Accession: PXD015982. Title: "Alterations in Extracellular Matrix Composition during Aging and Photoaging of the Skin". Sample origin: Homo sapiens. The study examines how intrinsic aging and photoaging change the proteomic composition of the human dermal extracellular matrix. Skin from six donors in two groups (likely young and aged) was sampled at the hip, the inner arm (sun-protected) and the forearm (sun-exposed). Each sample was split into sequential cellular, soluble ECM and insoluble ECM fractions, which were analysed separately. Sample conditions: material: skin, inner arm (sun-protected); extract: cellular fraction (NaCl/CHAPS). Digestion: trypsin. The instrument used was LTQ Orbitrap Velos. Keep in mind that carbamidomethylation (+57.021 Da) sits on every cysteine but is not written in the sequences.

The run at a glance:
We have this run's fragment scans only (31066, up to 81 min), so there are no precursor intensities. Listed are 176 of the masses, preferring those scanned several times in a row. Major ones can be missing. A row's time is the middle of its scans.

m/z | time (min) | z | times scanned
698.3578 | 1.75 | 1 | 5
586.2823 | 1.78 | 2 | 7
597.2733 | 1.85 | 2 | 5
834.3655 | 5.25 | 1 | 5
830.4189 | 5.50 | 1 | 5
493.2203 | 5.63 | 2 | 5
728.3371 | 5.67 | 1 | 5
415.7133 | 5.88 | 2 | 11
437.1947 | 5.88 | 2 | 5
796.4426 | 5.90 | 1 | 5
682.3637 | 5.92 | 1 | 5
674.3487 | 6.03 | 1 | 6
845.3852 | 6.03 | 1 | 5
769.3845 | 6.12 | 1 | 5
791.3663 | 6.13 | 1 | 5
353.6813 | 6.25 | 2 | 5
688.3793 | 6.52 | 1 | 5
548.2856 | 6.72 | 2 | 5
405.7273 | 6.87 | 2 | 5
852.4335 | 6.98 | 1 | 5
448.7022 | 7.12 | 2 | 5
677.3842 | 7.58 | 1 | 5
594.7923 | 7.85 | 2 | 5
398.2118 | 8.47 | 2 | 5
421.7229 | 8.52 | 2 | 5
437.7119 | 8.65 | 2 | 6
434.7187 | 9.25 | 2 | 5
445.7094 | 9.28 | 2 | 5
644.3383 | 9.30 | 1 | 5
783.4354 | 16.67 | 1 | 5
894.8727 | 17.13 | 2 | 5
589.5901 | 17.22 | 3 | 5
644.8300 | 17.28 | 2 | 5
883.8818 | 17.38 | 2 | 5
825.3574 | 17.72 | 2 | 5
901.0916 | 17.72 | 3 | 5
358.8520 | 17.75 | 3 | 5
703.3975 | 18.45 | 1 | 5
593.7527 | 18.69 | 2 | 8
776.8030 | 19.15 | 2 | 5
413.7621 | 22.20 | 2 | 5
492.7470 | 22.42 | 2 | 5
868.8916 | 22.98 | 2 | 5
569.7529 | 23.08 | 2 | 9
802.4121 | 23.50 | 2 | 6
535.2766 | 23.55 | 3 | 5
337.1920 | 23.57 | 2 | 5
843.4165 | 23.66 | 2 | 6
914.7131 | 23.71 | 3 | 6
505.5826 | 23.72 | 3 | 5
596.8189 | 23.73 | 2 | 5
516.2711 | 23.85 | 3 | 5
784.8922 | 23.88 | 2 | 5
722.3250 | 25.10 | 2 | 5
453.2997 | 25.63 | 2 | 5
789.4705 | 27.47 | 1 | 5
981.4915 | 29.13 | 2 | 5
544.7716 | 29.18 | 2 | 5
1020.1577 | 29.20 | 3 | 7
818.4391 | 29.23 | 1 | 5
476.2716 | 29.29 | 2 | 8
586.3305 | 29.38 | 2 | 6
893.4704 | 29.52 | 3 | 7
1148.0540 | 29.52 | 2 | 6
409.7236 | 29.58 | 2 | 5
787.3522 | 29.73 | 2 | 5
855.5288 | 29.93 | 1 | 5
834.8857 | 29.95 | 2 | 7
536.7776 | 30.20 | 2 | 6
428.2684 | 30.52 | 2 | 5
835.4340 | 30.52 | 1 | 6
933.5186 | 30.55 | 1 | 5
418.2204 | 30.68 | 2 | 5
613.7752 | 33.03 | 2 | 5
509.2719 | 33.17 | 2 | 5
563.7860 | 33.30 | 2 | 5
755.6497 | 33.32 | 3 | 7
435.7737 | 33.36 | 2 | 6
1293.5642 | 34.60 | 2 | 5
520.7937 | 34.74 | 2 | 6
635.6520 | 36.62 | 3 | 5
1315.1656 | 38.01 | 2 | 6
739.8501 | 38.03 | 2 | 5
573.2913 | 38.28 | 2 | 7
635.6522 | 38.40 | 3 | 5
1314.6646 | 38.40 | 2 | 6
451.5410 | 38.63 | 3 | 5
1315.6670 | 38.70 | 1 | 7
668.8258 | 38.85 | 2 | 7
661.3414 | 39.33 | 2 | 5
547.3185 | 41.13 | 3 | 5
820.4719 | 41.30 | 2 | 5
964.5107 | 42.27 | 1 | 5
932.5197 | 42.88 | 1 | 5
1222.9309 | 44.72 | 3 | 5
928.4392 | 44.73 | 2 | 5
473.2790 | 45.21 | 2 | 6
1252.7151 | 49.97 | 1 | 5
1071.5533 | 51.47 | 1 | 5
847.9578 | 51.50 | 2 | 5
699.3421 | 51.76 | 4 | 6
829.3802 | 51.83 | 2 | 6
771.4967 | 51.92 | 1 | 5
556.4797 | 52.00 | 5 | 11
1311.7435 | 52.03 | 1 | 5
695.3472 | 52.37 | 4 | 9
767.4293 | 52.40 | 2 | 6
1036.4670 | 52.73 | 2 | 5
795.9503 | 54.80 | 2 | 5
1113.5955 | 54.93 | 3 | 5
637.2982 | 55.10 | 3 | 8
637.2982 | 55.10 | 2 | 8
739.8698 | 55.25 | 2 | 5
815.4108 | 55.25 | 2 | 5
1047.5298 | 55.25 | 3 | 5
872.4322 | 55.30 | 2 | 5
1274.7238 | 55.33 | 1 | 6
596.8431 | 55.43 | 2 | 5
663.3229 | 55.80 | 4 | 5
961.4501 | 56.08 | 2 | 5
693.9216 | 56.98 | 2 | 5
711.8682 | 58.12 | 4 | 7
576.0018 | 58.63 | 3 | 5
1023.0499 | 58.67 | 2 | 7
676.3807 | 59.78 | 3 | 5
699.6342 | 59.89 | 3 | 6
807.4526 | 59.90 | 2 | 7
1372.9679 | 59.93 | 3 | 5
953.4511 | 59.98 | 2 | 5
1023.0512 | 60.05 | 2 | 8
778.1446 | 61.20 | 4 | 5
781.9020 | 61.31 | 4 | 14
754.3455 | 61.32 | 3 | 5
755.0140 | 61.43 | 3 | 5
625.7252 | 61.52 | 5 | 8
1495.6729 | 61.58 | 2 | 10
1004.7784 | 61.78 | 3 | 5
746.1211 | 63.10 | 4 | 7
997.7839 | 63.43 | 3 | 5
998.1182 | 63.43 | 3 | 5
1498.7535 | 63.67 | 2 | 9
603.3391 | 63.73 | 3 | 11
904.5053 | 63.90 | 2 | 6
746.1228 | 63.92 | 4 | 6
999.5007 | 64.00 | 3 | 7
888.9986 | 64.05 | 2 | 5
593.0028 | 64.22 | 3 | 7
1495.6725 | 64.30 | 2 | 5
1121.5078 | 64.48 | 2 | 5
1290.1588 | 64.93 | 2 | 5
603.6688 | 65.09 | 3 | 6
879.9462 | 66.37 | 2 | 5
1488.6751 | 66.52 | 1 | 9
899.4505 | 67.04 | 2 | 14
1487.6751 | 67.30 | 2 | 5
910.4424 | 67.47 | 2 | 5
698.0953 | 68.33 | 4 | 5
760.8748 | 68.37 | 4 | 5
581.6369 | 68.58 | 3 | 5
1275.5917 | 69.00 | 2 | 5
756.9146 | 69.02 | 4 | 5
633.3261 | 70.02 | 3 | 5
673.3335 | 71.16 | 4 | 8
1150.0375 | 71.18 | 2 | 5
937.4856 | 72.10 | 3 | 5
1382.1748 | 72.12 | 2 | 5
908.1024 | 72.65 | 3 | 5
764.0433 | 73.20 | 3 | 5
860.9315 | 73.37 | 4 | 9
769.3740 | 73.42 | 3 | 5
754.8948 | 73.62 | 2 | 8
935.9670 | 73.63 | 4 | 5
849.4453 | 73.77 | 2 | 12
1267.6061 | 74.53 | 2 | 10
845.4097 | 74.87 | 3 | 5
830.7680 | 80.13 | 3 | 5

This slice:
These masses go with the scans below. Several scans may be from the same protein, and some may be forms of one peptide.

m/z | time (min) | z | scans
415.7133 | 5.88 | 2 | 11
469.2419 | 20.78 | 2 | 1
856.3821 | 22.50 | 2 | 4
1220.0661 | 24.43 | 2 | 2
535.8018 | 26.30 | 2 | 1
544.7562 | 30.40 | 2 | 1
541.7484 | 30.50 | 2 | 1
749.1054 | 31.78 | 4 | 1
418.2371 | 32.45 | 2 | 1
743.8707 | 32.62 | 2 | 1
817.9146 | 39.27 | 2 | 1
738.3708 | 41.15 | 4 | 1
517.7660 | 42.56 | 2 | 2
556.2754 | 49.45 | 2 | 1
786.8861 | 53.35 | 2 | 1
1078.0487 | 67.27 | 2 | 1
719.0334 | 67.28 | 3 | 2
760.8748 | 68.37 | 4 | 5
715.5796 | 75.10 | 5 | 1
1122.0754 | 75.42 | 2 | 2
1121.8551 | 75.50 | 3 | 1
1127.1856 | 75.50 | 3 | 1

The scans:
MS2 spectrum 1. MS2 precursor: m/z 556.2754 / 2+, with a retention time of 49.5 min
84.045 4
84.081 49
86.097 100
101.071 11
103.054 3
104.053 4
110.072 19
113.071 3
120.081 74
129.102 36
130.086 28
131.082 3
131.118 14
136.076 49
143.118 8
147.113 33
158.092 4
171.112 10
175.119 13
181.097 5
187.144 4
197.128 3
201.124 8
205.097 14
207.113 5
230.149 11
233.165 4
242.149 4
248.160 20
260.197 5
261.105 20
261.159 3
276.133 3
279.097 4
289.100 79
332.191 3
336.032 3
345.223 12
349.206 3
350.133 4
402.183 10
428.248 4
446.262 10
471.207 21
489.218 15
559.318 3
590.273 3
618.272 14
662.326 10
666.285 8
Interpreted peaks: none
Match: none found

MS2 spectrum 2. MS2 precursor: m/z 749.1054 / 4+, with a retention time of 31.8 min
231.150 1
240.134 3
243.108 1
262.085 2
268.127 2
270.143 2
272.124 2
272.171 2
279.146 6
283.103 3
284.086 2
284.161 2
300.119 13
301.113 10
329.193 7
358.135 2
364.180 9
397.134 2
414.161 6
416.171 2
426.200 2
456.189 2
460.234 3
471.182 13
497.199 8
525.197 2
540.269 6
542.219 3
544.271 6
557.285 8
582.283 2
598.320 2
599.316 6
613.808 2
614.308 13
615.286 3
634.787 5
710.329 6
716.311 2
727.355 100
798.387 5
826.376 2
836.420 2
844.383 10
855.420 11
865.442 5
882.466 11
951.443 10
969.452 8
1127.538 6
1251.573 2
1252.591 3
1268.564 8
Interpreted peaks:
- 272.171: y2 +PR
- 329.193: y3 +G
- 460.234: y4 +M
- 557.285: y5 +P
- 279.146: y5²⁺
- 614.308: y6 +G
- 727.355: y7 +P[+15.9949]
- 364.180: y7²⁺
- 798.387: y8 +A
- 855.420: y9 +G
- 969.452: y10 +N
- 1268.564: y13 +P[+15.9949]GE
- 634.787: y13²⁺
- 301.113: b3 +NGE
- 716.311: b7
- 844.383: b9 +GA
- 1127.538: b12 +P[+15.9949]GL
- 710.329: y7-NH3
- 283.103: b3-H2O
- 284.086: b3-NH3
- 826.376: b9-H2O
- 243.108: internal NGA
- 268.127: internal P[+15.9949]GP
- 284.161: internal P[+15.9949]GL
- 300.119: internal P[+15.9949]GE
- 358.135: internal GENG
- 414.161: internal P[+15.9949]GEN
- 456.189: internal P[+15.9949]GPMG
- 471.182: internal P[+15.9949]GENG
- 542.219: internal P[+15.9949]GENGA
- 598.320: internal P[+15.9949]GLKGE
Match: NGEKGETGAP[+15.9949]GLKGENGLP[+15.9949]GENGAP[+15.9949]GPMGPR
Reliability: 35%
Protein: Collagen alpha-1(III) chain (COL3A1, P02461), if the peptide is right

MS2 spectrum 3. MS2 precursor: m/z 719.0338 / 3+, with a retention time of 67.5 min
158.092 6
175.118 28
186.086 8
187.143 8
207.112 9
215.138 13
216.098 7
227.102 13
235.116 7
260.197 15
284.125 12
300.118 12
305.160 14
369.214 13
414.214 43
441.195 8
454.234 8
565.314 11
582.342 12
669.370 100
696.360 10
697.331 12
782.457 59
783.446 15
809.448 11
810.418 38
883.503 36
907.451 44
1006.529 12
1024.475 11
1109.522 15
Interpreted peaks:
- 175.118: y1 +R
- 582.342: y4 +FLF
- 669.370: y5 +S
- 782.457: y6 +I
- 883.503: y7 +T
- 414.214: b3 +YLH
- 697.331: b6 +PEG
- 810.418: b7 +L
- 907.451: b8 +P
- 454.234: b8²⁺
- 1109.522: b10 +SD
- 158.092: y1-NH3
- 305.160: y2-NH3
- 565.314: y4-NH3
- 187.143: internal TI-CO
- 215.138: internal TI
- 227.102: internal PE
- 284.125: internal PEG
- 300.118: internal PSD
Match: YLHPEGLPSDYTISFLFR
Reliability: 99%
Protein: Collagen alpha-1(XIV) chain (COL14A1, Q05707)

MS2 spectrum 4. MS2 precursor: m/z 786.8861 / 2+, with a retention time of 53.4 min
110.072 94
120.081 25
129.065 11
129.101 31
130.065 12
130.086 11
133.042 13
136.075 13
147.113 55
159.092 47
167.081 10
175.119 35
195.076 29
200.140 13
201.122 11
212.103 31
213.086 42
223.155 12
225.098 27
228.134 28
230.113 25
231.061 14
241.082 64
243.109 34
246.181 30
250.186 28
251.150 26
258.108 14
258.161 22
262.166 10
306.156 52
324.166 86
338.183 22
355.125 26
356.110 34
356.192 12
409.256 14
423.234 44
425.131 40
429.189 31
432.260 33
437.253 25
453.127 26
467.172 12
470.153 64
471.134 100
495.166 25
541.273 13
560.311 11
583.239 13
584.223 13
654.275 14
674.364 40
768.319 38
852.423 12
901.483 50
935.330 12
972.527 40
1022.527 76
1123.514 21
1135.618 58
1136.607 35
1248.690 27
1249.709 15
Interpreted peaks:
- 147.113: y1 +K
- 246.181: y2 +V
- 432.260: y3 +W
- 560.311: y4 +Q
- 674.364: y5 +N
- 901.483: y7 +NI
- 972.527: y8 +A
- 258.108: b2 +QE
- 129.101: y1-H2O
- 130.086: y1-NH3
- 241.082: b2-NH3
- 355.125: b3-H2O
- 356.110: b3-NH3
- 470.153: b4-H2O
- 471.134: b4-NH3
- 583.239: b5-H2O
- 584.223: b5-NH3
- 654.275: b6-H2O
- 768.319: b7-H2O
- 230.113: a2
- 356.192: internal INQ
- 429.189: internal NQW
- 159.092: imm. W
Match: QEDDLANINQWVK
Reliability: 99%
Protein: Alpha-2-antiplasmin (SERPINF2, P08697)

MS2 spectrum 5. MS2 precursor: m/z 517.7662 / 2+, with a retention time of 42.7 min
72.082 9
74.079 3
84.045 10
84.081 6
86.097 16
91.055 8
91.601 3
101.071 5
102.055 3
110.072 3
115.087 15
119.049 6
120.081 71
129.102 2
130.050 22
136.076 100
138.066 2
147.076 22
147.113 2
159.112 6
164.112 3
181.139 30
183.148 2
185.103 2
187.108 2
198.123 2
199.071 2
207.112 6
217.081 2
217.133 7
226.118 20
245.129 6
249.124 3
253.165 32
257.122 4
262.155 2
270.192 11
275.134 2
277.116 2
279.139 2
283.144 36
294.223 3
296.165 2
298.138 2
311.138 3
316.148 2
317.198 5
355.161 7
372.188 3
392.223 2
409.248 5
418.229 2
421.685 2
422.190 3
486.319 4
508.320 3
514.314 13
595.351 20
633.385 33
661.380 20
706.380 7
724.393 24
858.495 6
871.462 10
Interpreted peaks:
- 181.139: y1 +R[+6.0201]
- 296.165: y2 +D
- 409.248: y3 +L
- 508.320: y4 +V
- 595.351: y5 +S
- 724.393: y6 +E
- 871.462: y7 +F
- 311.138: b2 +YF
- 164.112: y1-NH3
- 279.139: y2-NH3
- 392.223: y3-NH3
- 706.380: y6-H2O
- 283.144: a2
- 159.112: internal SV-CO
- 187.108: internal SV
- 199.071: internal ES-H2O
- 217.081: internal ES
- 249.124: internal FE-CO
- 277.116: internal FE
- 298.138: internal ESV-H2O
- 316.148: internal ESV
- 72.082: imm. V
- 84.045: imm. E-H2O
- 86.097: imm. L/I
- 102.055: imm. E
- 120.081: imm. F
- 136.076: imm. Y
Match: YFESVLDR[+6.0201]
Reliability: 99%
Protein: Dermatopontin (DPT, Q07507)

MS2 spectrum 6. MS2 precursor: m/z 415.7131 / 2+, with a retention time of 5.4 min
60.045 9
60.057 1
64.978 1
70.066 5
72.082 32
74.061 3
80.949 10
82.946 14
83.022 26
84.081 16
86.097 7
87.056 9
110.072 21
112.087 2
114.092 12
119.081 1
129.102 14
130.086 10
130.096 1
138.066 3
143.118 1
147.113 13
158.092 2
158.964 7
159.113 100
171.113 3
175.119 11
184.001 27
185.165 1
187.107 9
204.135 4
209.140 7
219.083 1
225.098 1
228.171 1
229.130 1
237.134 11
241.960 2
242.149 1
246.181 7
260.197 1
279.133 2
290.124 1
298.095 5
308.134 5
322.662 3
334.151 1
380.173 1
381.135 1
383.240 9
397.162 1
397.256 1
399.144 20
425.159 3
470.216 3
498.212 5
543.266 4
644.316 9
Interpreted peaks:
- 147.113: y1 +K
- 246.181: y2 +V
- 383.240: y3 +H
- 543.266: y4 +C
- 644.316: y5 +T
- 322.662: y5²⁺
- 187.107: b2 +SV
- 129.102: y1-H2O
- 130.086: y1-NH3
- 228.171: y2-H2O
- 60.045: a1
- 159.113: a2
- 209.140: internal HV-CO
- 237.134: internal HV
- 298.095: internal CH
- 381.135: internal TCH-H2O
- 397.162: internal CHV
- 399.144: internal TCH
- 498.212: internal VTCH
- 72.082: imm. V
- 74.061: imm. T
- 84.081: imm. K-NH3
- 110.072: imm. H
Match: SVTCHVK
Reliability: 98%
Protein: Immunoglobulin heavy constant alpha 1 (IGHA1, P01876) (or a close relative)

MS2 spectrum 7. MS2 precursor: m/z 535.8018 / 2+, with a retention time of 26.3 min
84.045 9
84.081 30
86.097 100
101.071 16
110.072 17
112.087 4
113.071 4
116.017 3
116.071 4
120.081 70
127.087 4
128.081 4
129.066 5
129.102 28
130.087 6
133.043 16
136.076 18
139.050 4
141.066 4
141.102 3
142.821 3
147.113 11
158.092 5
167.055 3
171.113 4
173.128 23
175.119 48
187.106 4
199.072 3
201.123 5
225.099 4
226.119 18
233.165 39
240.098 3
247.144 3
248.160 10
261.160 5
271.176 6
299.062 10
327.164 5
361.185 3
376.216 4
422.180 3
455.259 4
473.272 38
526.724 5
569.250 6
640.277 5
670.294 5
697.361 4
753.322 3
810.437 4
Interpreted peaks:
- 147.113: y1 +K
- 248.160: y2 +T
- 376.216: y3 +Q
- 473.272: y4 +P
- 697.361: y6 +SH
- 810.437: y7 +L
- 261.160: b2 +LF
- 129.102: y1-H2O
- 130.087: y1-NH3
- 455.259: y4-H2O
- 233.165: a2
- 173.128: internal LS-CO
- 201.123: internal LS
- 225.099: internal SH
- 226.119: internal PQ
- 327.164: internal PQT
- 84.045: imm. Q-NH3
- 84.081: imm. K-NH3
- 86.097: imm. L/I
- 101.071: imm. Q
- 110.072: imm. H
- 120.081: imm. F
Match: LFLSHPQTK
Reliability: 99%
Protein: Hemoglobin subunit zeta (HBZ, P02008) (or a close relative)

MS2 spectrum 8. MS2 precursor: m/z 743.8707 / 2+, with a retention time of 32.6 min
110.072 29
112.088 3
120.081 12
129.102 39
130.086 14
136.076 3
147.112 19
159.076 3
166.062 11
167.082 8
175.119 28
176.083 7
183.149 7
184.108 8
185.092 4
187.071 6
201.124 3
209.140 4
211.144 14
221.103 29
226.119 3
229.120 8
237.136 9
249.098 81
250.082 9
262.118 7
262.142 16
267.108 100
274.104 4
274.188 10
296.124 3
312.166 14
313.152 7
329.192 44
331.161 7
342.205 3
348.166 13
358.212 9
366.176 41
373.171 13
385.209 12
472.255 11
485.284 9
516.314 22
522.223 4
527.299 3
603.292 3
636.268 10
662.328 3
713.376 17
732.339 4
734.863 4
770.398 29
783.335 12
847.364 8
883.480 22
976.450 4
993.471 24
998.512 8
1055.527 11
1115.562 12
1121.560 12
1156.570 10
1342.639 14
Interpreted peaks:
- 147.112: y1 +K
- 262.142: y2 +D
- 522.223: y4 +ME
- 636.268: y5 +N
- 783.335: y6 +F
- 993.471: y8 +PL
- 1121.560: y9 +K
- 267.108: b2 +EH
- 366.176: b3 +V
- 129.102: y1-H2O
- 130.086: y1-NH3
- 373.171: y3-H2O
- 976.450: y8-NH3
- 249.098: b2-H2O
- 348.166: b3-H2O
- 734.863: prec-H2O²⁺
- 183.149: internal PL-CO
- 209.140: internal HV-CO
- 211.144: internal PL
- 237.136: internal HV
- 262.118: internal FN
- 358.212: internal PLF
- 472.255: internal PLFN
- 603.292: internal PLFNM
- 732.339: internal PLFNME
- 110.072: imm. H
- 120.081: imm. F
Match: EHVKPLFNMEDK
Reliability: 99%
Protein: Bleomycin hydrolase (BLMH, Q13867)

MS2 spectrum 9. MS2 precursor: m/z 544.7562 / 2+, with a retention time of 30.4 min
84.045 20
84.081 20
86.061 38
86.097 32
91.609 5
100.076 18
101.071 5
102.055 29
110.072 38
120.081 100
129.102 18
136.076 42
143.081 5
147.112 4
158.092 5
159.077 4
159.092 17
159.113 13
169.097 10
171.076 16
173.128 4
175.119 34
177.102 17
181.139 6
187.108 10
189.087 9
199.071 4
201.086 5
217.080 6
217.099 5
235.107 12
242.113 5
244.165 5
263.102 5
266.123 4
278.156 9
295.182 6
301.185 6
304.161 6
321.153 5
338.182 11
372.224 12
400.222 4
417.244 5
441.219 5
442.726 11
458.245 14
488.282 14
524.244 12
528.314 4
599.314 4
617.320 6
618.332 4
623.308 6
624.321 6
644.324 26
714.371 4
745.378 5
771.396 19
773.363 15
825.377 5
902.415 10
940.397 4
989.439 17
Interpreted peaks:
- 181.139: y1 +R[+6.0201]
- 295.182: y2 +N
- 458.245: y3 +Y
- 644.324: y4 +W
- 773.363: y5 +E
- 902.415: y6 +E
- 989.439: y7 +S
- 187.108: b2 +VS
- 278.156: y2-NH3
- 441.219: y3-NH3
- 169.097: b2-H2O
- 159.113: a2
- 84.045: imm. E-H2O
- 102.055: imm. E
- 136.076: imm. Y
- 159.092: imm. W
Match: VSEEWYNR[+6.0201]
Reliability: 99%
Protein: Collagen alpha-1(XIV) chain (COL14A1, Q05707)

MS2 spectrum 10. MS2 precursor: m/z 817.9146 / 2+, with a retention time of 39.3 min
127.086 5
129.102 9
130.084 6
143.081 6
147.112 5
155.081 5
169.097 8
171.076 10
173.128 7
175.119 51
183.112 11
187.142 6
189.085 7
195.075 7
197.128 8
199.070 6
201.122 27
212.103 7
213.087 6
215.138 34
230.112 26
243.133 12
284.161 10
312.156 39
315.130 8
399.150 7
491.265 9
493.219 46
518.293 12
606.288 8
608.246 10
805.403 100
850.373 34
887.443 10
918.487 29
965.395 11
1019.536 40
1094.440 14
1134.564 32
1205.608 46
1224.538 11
Interpreted peaks:
- 175.119: y1 +R
- 518.293: y4 +TLE
- 805.403: y7 +GTE
- 918.487: y8 +I
- 1019.536: y9 +T
- 1134.564: y10 +D
- 1205.608: y11 +A
- 201.122: b2 +IS
- 887.443: b9
- 183.112: b2-H2O
- 284.161: b3-H2O
- 173.128: a2
- 171.076: internal ST-H2O
- 187.142: internal TI-CO
- 189.085: internal ST
- 197.128: internal TI-H2O
- 212.103: internal TQ-H2O
- 215.138: internal TI
- 230.112: internal TQ
- 243.133: internal LE
- 315.130: internal QAD
Match: ISTQADTIGTETLER
Reliability: 99%
Protein: Hemoglobin subunit zeta (HBZ, P02008) (or a close relative)

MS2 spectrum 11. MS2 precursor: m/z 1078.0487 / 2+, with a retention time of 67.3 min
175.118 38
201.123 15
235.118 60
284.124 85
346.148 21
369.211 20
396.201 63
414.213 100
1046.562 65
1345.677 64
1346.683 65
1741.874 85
Interpreted peaks:
- 175.118: y1 +R
- 1046.562: y8
- 1345.677: y11 +PSD
- 1741.874: y15
- 414.213: b3 +YLH
- 396.201: b3-H2O
- 201.123: internal IS
- 235.118: internal HP
- 284.124: internal PEG
- 1346.683: y11 M+1
Match: YLHPEGLPSDYTISFLFR
Reliability: 60%
Protein: Collagen alpha-1(XIV) chain (COL14A1, Q05707), if the peptide is right

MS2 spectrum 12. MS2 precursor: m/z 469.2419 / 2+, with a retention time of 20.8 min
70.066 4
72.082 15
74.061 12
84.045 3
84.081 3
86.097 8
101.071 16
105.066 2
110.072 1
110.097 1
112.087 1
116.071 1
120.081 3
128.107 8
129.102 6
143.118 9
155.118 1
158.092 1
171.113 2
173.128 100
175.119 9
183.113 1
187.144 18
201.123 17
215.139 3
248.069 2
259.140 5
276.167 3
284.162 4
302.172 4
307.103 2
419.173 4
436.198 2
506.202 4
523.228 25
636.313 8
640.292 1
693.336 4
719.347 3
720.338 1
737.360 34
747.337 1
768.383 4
Interpreted peaks:
- 175.119: y1 +R
- 636.313: y5
- 737.360: y6 +T
- 201.123: b2 +TV
- 302.172: b3 +T
- 158.092: y1-NH3
- 719.347: y6-H2O
- 720.338: y6-NH3
- 183.113: b2-H2O
- 284.162: b3-H2O
- 74.061: a1
- 173.128: a2
- 70.066: imm. P
- 72.082: imm. V
- 112.087: imm. R-NH3
Match: TVTP[+15.9949]AYNR
Reliability: 30%
Protein: Tight junction protein 1 (TJP1, Q07157), if the peptide is right

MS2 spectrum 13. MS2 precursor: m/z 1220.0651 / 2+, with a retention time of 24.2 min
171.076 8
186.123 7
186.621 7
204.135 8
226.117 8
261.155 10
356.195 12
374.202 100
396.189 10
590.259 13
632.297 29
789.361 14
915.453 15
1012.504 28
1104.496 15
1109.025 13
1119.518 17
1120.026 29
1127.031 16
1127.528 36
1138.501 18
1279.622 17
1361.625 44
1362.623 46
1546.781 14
Interpreted peaks:
- 204.135: y2 +GK
- 261.155: y3 +G
- 374.202: y4 +P[+15.9949]
- 632.297: y7 +NGS
- 915.453: y10 +P[+15.9949]GI
- 1012.504: y11 +P
- 1279.622: y14 +PP[+15.9949]G
- 1127.031: y25²⁺
- 186.123: y2-H2O
- 356.195: y4-H2O
- 1138.501: b26-NH3²⁺
- 171.076: internal P[+15.9949]G
- 226.117: internal PQ
- 396.189: internal P[+15.9949]GPQ
- 1127.528: y25²⁺ M+1
Match: GEP[+15.9949]GPQGHAGAQGPP[+15.9949]GPP[+15.9949]GINGSP[+15.9949]GGK
Reliability: 35%
Protein: Collagen alpha-1(III) chain (COL3A1, P02461), if the peptide is right

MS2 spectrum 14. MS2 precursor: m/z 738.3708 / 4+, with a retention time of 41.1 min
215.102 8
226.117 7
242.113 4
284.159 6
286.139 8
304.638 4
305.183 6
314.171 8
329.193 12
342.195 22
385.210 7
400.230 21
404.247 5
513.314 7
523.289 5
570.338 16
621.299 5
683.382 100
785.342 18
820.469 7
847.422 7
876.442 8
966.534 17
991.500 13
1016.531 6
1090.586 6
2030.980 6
Interpreted peaks:
- 329.193: y3 +GPR
- 400.230: y4 +A
- 513.314: y5 +I
- 570.338: y6 +G
- 683.382: y7 +P[+15.9949]
- 342.195: y7²⁺
- 966.534: y10 +P[+15.9949]GL
- 523.289: b6
- 847.422: b10
- 226.117: internal GPA
- 242.113: internal QP[+15.9949]
- 284.159: internal P[+15.9949]GL
Match: GPTGPIGPP[+15.9949]GPAGQP[+15.9949]GDKGEGGAP[+15.9949]GLP[+15.9949]GIAGPR
Reliability: 30%
Protein: Collagen alpha-1(III) chain (COL3A1, P02461), if the peptide is right

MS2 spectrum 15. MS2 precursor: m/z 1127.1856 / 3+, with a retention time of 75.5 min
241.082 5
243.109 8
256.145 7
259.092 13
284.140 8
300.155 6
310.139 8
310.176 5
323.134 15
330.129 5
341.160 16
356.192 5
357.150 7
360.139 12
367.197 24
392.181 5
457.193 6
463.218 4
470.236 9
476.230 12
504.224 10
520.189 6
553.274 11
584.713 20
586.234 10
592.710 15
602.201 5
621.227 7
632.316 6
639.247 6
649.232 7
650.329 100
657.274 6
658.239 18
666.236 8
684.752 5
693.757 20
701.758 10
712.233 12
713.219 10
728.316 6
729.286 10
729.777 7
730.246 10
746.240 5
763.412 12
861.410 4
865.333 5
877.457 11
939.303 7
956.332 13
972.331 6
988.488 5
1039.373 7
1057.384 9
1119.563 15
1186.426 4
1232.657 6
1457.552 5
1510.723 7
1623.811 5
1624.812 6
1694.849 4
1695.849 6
Interpreted peaks: none
Match: no confident match

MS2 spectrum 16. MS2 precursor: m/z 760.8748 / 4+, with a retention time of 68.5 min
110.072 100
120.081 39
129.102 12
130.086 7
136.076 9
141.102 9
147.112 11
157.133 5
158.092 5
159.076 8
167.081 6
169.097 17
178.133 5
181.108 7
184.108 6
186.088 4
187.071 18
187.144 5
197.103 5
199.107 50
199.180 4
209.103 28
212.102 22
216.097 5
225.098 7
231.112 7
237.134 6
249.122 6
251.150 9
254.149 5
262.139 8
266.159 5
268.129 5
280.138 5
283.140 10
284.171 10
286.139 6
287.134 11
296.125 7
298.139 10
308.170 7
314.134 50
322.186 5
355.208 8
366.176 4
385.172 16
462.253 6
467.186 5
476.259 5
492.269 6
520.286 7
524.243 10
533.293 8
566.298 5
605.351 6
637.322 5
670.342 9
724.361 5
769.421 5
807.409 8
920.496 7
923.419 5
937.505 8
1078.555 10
Interpreted peaks: none
Match: unknown

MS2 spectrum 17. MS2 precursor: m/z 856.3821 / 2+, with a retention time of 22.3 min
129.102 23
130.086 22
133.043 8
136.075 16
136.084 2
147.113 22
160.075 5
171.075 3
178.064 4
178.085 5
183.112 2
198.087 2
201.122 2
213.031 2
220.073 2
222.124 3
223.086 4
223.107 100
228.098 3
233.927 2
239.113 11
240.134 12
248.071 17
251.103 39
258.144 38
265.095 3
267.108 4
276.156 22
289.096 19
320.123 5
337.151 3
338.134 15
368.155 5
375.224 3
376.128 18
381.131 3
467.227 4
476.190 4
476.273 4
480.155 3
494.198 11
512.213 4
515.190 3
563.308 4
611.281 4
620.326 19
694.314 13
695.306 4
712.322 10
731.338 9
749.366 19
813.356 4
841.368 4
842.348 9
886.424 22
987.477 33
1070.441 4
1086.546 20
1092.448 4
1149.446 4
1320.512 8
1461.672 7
Interpreted peaks:
- 147.113: y1 +K
- 276.156: y2 +E
- 375.224: y3 +V
- 476.273: y4 +T
- 563.308: y5 +S
- 620.326: y6 +G
- 749.366: y7 +E
- 886.424: y8 +H
- 987.477: y9 +T
- 1086.546: y10 +V
- 1461.672: y13 +SCQ
- 731.338: y13²⁺
- 251.103: b2 +SY
- 338.134: b3 +S
- 1092.448: b9
- 129.102: y1-H2O
- 130.086: y1-NH3
- 258.144: y2-H2O
- 320.123: b3-H2O
- 480.155: b4-H2O
- 1320.512: b12-NH3
- 223.107: a2
- 183.112: internal VT-H2O
- 201.122: internal VT
- 220.073: internal SC-CO
- 239.113: internal TH
- 248.071: internal SC
- 267.108: internal HE
- 289.096: internal CQ
- 368.155: internal THE
- 376.128: internal SCQ
- 467.227: internal VTHE
- 133.043: imm. C(cam)
- 136.075: imm. Y
Match: SYSCQVTHEGSTVEK
Reliability: 99%
Protein: Immunoglobulin lambda-1 light chain (P0DOX8) (or a close relative)

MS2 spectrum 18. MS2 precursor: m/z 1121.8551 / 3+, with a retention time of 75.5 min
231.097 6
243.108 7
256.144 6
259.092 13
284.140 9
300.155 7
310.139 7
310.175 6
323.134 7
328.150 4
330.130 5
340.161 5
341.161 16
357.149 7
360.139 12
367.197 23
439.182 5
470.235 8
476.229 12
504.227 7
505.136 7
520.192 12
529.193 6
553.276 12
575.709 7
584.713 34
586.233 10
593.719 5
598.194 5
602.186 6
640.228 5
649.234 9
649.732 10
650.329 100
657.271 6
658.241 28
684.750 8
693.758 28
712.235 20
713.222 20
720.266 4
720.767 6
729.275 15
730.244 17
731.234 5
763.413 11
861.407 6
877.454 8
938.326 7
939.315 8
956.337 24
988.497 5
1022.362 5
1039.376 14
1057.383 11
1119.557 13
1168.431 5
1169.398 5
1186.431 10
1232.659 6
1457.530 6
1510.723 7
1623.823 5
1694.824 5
Interpreted peaks:
- 310.175: y2 +YK
- 367.197: y3 +G
- 553.276: y4 +W
- 650.329: y5 +P
- 763.413: y6 +L
- 877.454: y7 +N
- 1119.557: y9 +NQ
- 1510.723: y12 +DYI
- 1623.823: y13 +I
- 340.161: b3 +QPN
- 730.244: b6 +CDD
- 956.337: b8 +PE
- 1057.383: b9 +T
- 1186.431: b10 +E
- 323.134: b3-NH3
- 598.194: b5-NH3
- 712.235: b6-H2O
- 713.222: b6-NH3
- 938.326: b8-H2O
- 939.315: b8-NH3
- 1039.376: b9-H2O
- 1169.398: b10-NH3
- 231.097: internal ET
- 243.108: internal NQ
- 256.144: internal PW-CO
- 259.092: internal EE
- 284.140: internal PW
- 300.155: internal AID
- 310.139: internal PET-H2O
- 328.150: internal PET
- 330.130: internal EEA
- 341.161: internal PWG
- 357.149: internal NQN
- 360.139: internal ETE
- 470.235: internal INQN
- 504.227: internal PWGY
- 505.136: internal NCDD
- 586.233: internal PETEE
- 602.186: internal PNCDD
- 657.271: internal PETEEA
Match: QPNCDDPETEEAALVAIDYINQNLPWGYK
Reliability: 99%
Protein: Alpha-2-HS-glycoprotein (AHSG, P02765)

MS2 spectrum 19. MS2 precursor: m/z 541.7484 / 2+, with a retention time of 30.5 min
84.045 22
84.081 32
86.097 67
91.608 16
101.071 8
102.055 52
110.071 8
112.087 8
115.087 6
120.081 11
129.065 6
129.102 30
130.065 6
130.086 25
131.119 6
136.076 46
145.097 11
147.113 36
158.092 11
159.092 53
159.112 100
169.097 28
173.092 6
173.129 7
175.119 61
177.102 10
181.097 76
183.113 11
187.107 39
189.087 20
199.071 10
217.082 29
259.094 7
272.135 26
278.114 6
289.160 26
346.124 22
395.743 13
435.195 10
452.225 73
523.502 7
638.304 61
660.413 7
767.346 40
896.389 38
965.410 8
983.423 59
Relative to scan 9, this peptide measures about 6.02 Da lighter. Recurring here: that scan's b2. Shifted by that mass: that scan's y1 to 175.119, y2 to 289.160, y3 to 452.225, y4 to 638.304, y5 to 767.346.
Interpreted peaks:
- 175.119: y1 +R
- 289.160: y2 +N
- 452.225: y3 +Y
- 638.304: y4 +W
- 767.346: y5 +E
- 896.389: y6 +E
- 983.423: y7 +S
- 187.107: b2 +VS
- 158.092: y1-NH3
- 272.135: y2-NH3
- 435.195: y3-NH3
- 965.410: y7-H2O
- 169.097: b2-H2O
- 159.112: a2
- 189.087: internal SE-CO
- 199.071: internal SE-H2O
- 217.082: internal SE
- 259.094: internal EE
- 278.114: internal YN
- 346.124: internal SEE
- 84.045: imm. E-H2O
- 102.055: imm. E
- 112.087: imm. R-NH3
- 136.076: imm. Y
- 159.092: imm. W
Match: VSEEWYNR
Reliability: 99%
Protein: Collagen alpha-1(XIV) chain (COL14A1, Q05707)

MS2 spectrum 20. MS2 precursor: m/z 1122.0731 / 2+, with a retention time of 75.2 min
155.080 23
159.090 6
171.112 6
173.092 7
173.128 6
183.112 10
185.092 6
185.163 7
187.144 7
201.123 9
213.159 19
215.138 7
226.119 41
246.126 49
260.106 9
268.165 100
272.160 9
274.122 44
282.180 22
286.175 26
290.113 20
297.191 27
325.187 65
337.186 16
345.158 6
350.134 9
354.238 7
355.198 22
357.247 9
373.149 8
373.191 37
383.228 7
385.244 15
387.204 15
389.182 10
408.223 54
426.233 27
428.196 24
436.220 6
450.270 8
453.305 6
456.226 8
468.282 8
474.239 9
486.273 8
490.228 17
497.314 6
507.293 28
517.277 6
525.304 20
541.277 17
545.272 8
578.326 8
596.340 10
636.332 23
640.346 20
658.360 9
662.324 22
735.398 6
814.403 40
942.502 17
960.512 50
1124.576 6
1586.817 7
Interpreted peaks:
- 436.220: y3 +AW[+31.9898]K
- 636.332: y5 +TV
- 735.398: y6 +V
- 960.512: y9 +PGA
- 173.092: b2 +AT
- 286.175: b3 +L
- 385.244: b4 +V
- 545.272: b5 +C
- 658.360: b6 +L
- 517.277: y4-H2O
- 942.502: y9-H2O
- 155.080: b2-H2O
- 268.165: b3-H2O
- 640.346: b6-H2O
- 357.247: a4
- 226.119: internal PGA
- 272.160: internal AVT
- 325.187: internal PGAV
- 350.134: internal SDF
- 373.191: internal LVC
- 387.204: internal CLI
- 389.182: internal VAW[+31.9898]
- 426.233: internal PGAVT
- 474.239: internal TLVC
- 486.273: internal LVCL
- 490.228: internal TVAW[+31.9898]
- 525.304: internal PGAVTV
- 159.090: imm. W
Match: ATLVCLISDFYPGAVTVAW[+31.9898]K
Reliability: 30%
Protein: Immunoglobulin lambda-1 light chain (P0DOX8) (or a close relative), if the peptide is right

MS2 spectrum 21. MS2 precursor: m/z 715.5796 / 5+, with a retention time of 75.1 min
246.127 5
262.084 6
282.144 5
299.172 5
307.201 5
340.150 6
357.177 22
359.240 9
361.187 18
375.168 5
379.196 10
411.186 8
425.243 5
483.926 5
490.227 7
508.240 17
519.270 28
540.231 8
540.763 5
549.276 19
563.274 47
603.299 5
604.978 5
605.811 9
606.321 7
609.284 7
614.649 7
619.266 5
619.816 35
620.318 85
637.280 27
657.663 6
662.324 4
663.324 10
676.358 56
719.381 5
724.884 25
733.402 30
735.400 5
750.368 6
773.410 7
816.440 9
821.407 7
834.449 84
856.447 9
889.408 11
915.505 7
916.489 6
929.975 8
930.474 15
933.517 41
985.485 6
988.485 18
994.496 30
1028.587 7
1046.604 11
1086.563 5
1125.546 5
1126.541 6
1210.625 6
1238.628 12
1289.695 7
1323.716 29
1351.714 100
Interpreted peaks:
- 359.240: y3 +LAR
- 519.270: y4 +C
- 620.318: y5 +T
- 733.402: y6 +L
- 834.449: y7 +T
- 933.517: y8 +V
- 1046.604: y9 +L
- 1289.695: y11 +NE
- 663.324: b6
- 889.408: b8 +PE
- 988.485: b9 +V
- 1125.546: b10 +H
- 563.274: b10²⁺
- 1238.628: b11 +L
- 619.816: b11²⁺
- 1351.714: b12 +L
- 676.358: b12²⁺
- 724.884: b13²⁺ +P
- 773.410: b14²⁺ +P
- 929.975: b17²⁺ +PSE
- 994.496: b18²⁺ +E
- 1086.563: b20²⁺ +LA
- 816.440: y7-H2O
- 915.505: y8-H2O
- 916.489: y8-NH3
- 1028.587: y9-H2O
- 856.447: b16-H2O²⁺
- 985.485: b18-H2O²⁺
- 1210.625: a11
- 1323.716: a12
- 262.084: internal TC
- 282.144: internal PPS
- 299.172: internal ALN
- 357.177: internal LNE
- 375.168: internal LTC
- 379.196: internal PPPS
- 411.186: internal PPSE
- 508.240: internal PPPSE
- 540.231: internal PPSEE
- 637.280: internal PPPSEE
- 930.474: b17²⁺ M+1
- 1126.541: b10 M+1
Match: SGNTFRPEVHLLPPPSEELALNELVTLTCLAR
Reliability: 99%
Protein: Immunoglobulin heavy constant alpha 1 (IGHA1, P01876) (or a close relative)

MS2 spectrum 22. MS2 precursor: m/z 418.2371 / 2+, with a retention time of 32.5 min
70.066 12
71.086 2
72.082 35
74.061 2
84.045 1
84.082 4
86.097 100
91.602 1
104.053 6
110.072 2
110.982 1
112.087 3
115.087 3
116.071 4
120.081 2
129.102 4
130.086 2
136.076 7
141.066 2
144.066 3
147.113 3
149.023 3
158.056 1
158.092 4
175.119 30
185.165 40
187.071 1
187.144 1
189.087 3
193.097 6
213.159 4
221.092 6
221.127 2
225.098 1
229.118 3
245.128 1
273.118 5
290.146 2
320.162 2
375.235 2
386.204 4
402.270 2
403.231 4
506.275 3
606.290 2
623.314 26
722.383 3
Interpreted peaks:
- 175.119: y1 +R
- 290.146: y2 +D
- 403.231: y3 +L
- 623.314: y5 +GY
- 722.383: y6 +V
- 213.159: b2 +LV
- 158.092: y1-NH3
- 273.118: y2-NH3
- 386.204: y3-NH3
- 606.290: y5-NH3
- 185.165: a2
- 193.097: internal GY-CO
- 221.092: internal GY
- 229.118: internal LD
- 320.162: internal VGY
- 72.082: imm. V
- 86.097: imm. L/I
- 112.087: imm. R-NH3
- 136.076: imm. Y
Match: LVGYLDR
Reliability: 95%
Protein: Prosaposin (PSAP, P07602)

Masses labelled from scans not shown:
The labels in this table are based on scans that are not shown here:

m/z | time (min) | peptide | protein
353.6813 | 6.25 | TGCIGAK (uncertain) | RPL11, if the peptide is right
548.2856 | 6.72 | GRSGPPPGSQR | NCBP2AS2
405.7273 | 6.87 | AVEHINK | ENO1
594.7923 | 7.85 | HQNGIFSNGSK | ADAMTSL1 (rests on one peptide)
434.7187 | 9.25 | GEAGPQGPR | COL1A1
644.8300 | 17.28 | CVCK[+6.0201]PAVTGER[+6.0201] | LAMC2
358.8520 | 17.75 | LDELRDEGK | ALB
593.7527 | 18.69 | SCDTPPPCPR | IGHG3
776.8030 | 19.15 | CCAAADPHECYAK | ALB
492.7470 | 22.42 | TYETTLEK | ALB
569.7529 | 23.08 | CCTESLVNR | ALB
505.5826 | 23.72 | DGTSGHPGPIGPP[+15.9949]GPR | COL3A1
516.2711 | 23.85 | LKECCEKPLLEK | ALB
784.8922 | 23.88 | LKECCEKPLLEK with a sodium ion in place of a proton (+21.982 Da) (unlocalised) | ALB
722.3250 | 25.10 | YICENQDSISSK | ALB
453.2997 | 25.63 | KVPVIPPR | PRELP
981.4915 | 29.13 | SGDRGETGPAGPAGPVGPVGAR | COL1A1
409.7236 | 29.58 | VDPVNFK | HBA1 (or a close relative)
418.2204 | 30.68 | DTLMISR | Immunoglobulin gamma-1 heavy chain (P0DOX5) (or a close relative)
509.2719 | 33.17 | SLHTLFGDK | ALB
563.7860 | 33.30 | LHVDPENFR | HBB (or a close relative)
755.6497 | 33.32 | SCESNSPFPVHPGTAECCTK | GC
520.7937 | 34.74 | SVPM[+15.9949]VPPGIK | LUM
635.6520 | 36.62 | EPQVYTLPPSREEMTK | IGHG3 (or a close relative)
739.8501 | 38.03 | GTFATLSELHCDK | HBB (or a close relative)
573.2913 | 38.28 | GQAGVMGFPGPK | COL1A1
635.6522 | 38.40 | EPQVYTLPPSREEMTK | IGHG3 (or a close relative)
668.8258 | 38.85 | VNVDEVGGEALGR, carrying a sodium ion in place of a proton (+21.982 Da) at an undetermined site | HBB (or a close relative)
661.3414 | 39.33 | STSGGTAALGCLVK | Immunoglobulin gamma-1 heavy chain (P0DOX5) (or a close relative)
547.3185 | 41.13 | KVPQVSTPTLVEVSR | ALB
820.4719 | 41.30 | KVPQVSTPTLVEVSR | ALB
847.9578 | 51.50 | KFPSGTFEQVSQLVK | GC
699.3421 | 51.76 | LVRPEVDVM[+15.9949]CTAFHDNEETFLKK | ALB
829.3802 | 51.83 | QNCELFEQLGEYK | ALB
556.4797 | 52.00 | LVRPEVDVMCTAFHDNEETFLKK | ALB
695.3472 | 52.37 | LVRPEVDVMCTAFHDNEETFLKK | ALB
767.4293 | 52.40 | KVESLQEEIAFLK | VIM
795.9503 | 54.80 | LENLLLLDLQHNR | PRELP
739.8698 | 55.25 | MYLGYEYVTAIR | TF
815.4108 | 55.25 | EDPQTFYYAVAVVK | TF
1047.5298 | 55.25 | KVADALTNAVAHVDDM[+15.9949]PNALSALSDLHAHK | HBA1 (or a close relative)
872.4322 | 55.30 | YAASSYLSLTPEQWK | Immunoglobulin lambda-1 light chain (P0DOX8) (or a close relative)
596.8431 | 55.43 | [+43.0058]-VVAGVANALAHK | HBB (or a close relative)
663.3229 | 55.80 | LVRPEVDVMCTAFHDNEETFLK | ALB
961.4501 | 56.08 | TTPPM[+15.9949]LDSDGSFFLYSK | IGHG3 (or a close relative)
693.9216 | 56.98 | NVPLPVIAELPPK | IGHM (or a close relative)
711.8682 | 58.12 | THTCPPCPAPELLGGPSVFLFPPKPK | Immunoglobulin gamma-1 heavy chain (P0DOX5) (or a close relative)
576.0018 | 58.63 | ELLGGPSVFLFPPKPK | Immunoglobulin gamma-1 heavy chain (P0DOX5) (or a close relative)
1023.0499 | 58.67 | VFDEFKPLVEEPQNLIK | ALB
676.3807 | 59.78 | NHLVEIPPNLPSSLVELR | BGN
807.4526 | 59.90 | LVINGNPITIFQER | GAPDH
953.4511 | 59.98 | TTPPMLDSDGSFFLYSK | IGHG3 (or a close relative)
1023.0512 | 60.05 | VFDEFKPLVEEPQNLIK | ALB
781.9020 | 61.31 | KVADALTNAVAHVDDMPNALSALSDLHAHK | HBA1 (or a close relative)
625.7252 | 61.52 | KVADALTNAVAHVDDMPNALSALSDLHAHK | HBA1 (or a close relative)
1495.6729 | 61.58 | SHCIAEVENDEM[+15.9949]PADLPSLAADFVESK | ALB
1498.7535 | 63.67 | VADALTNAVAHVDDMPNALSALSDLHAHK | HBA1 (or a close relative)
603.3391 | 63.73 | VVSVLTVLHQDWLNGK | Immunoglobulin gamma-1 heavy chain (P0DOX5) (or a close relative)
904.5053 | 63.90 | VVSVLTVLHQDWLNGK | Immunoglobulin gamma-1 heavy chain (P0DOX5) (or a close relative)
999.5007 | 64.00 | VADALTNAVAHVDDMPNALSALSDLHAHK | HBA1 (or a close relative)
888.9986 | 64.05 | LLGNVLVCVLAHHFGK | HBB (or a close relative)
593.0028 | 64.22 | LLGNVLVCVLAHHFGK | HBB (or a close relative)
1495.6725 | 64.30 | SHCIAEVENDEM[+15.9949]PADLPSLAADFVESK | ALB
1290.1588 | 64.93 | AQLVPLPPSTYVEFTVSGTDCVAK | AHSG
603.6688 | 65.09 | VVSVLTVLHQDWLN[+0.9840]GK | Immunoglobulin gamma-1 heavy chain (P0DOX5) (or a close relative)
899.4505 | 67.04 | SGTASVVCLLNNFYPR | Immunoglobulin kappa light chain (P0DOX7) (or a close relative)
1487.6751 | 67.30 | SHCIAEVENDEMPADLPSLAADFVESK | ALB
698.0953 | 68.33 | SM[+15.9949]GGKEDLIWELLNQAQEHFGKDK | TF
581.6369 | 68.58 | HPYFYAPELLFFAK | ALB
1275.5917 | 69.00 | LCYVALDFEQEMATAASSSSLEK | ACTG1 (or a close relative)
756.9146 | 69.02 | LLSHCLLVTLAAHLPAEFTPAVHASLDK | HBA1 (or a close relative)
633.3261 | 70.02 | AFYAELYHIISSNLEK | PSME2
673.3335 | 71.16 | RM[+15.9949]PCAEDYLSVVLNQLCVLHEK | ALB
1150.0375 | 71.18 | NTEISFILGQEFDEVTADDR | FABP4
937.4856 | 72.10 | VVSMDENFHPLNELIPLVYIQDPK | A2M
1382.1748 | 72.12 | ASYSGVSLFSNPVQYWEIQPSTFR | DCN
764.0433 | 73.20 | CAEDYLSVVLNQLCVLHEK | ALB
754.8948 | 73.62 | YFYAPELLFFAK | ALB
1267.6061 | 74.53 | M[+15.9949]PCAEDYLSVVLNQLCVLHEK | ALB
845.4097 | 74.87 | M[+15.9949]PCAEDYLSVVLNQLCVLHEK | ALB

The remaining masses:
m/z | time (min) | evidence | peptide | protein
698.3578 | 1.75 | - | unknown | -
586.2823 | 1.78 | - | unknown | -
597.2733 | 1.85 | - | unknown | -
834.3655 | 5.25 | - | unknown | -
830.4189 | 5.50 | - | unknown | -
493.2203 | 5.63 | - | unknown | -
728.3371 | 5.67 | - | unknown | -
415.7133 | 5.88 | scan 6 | SVTCHVK | IGHA1 (or a close relative)
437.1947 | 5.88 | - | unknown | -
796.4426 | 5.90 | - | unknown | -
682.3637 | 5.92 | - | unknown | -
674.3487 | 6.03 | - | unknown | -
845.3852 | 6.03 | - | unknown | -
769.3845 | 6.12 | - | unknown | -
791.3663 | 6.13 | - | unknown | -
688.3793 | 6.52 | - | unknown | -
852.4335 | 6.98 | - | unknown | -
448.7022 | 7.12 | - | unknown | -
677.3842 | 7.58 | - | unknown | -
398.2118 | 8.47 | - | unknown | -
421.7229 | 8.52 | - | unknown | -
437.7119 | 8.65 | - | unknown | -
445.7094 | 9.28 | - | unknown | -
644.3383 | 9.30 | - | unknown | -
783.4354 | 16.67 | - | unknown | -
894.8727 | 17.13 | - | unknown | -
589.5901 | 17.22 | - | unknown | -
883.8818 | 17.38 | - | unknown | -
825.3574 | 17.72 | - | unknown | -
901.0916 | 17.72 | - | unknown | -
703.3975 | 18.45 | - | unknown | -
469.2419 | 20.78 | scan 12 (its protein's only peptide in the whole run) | TVTP[+15.9949]AYNR (only a guess) | TJP1, if the peptide is right (rests on one peptide)
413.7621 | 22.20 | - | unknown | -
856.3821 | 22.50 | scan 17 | SYSCQVTHEGSTVEK | Immunoglobulin lambda-1 light chain (P0DOX8) (or a close relative)
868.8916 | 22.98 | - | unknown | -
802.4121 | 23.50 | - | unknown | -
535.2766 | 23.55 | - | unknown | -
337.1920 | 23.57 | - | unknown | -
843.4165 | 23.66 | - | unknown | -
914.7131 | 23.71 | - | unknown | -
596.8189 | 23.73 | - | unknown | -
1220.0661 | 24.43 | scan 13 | GEP[+15.9949]GPQGHAGAQGPP[+15.9949]GPP[+15.9949]GINGSP[+15.9949]GGK (only a guess) | COL3A1, if the peptide is right
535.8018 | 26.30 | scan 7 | LFLSHPQTK | HBZ (or a close relative)
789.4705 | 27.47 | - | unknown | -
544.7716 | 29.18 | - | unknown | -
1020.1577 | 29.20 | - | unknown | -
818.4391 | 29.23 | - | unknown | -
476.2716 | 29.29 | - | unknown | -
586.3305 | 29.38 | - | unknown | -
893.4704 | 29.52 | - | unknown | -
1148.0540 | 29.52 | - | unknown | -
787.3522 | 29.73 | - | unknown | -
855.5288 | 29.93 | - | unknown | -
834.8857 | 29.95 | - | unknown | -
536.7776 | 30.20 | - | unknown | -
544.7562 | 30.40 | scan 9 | VSEEWYNR[+6.0201] | COL14A1
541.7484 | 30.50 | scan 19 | VSEEWYNR | COL14A1
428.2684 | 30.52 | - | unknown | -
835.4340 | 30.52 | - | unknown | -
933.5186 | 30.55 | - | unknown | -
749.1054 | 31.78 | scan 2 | NGEKGETGAP[+15.9949]GLKGENGLP[+15.9949]GENGAP[+15.9949]GPMGPR (only a guess) | COL3A1, if the peptide is right
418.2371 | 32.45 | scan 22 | LVGYLDR | PSAP
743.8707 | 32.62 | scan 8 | EHVKPLFNMEDK | BLMH
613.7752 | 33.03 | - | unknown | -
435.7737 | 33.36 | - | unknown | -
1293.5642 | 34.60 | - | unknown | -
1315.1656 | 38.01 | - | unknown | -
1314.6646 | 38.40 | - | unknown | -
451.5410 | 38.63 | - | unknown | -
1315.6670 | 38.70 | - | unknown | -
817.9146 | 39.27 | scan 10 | ISTQADTIGTETLER | HBZ (or a close relative)
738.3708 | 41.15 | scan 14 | GPTGPIGPP[+15.9949]GPAGQP[+15.9949]GDKGEGGAP[+15.9949]GLP[+15.9949]GIAGPR (only a guess) | COL3A1, if the peptide is right
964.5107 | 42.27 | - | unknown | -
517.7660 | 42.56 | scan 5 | YFESVLDR[+6.0201] | DPT
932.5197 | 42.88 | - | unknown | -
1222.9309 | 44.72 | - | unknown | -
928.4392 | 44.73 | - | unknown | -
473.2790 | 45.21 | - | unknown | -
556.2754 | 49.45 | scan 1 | unknown | -
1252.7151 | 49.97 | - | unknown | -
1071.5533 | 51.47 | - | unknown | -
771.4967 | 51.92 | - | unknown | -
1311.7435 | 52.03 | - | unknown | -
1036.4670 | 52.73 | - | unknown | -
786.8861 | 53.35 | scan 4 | QEDDLANINQWVK | SERPINF2
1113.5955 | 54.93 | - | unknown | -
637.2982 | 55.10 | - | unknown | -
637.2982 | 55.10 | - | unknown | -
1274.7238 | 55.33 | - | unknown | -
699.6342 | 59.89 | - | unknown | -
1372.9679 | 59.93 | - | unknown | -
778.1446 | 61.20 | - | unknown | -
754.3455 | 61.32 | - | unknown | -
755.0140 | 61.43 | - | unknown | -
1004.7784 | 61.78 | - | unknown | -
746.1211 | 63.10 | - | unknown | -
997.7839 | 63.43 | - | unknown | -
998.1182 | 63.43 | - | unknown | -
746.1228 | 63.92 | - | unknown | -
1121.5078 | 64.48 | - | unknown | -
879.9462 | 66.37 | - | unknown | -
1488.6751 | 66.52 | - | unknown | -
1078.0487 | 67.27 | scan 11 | YLHPEGLPSDYTISFLFR (uncertain) | COL14A1, if the peptide is right
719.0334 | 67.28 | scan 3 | YLHPEGLPSDYTISFLFR | COL14A1
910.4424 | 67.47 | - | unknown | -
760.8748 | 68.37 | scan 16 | unknown | -
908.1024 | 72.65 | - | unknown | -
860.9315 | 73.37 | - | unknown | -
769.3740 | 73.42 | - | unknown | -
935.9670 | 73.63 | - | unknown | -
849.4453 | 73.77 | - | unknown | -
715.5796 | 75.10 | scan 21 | SGNTFRPEVHLLPPPSEELALNELVTLTCLAR | IGHA1 (or a close relative)
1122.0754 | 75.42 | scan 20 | ATLVCLISDFYPGAVTVAW[+31.9898]K (only a guess) | Immunoglobulin lambda-1 light chain (P0DOX8) (or a close relative), if the peptide is right
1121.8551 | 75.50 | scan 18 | QPNCDDPETEEAALVAIDYINQNLPWGYK | AHSG
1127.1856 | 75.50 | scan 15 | unknown | -
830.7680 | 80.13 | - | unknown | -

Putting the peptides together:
- Scans 3, 9 and 19: 2 peptides of Collagen alpha-1(XIV) chain (COL14A1, Q05707). These scans cover residues 837-844 and 1276-1293 of its 1796 residues. Scan 11 may belong here too.
- Scans 6 and 21: 2 peptides of Immunoglobulin heavy constant alpha 1 (IGHA1, P01876). These scans cover residues 82-88 and 222-253 of its 398 residues. Each could also come from a close relative.
- Scans 7 and 10: 2 peptides of Hemoglobin subunit zeta (HBZ, P02008). These scans cover residues 18-41 of its 142 residues.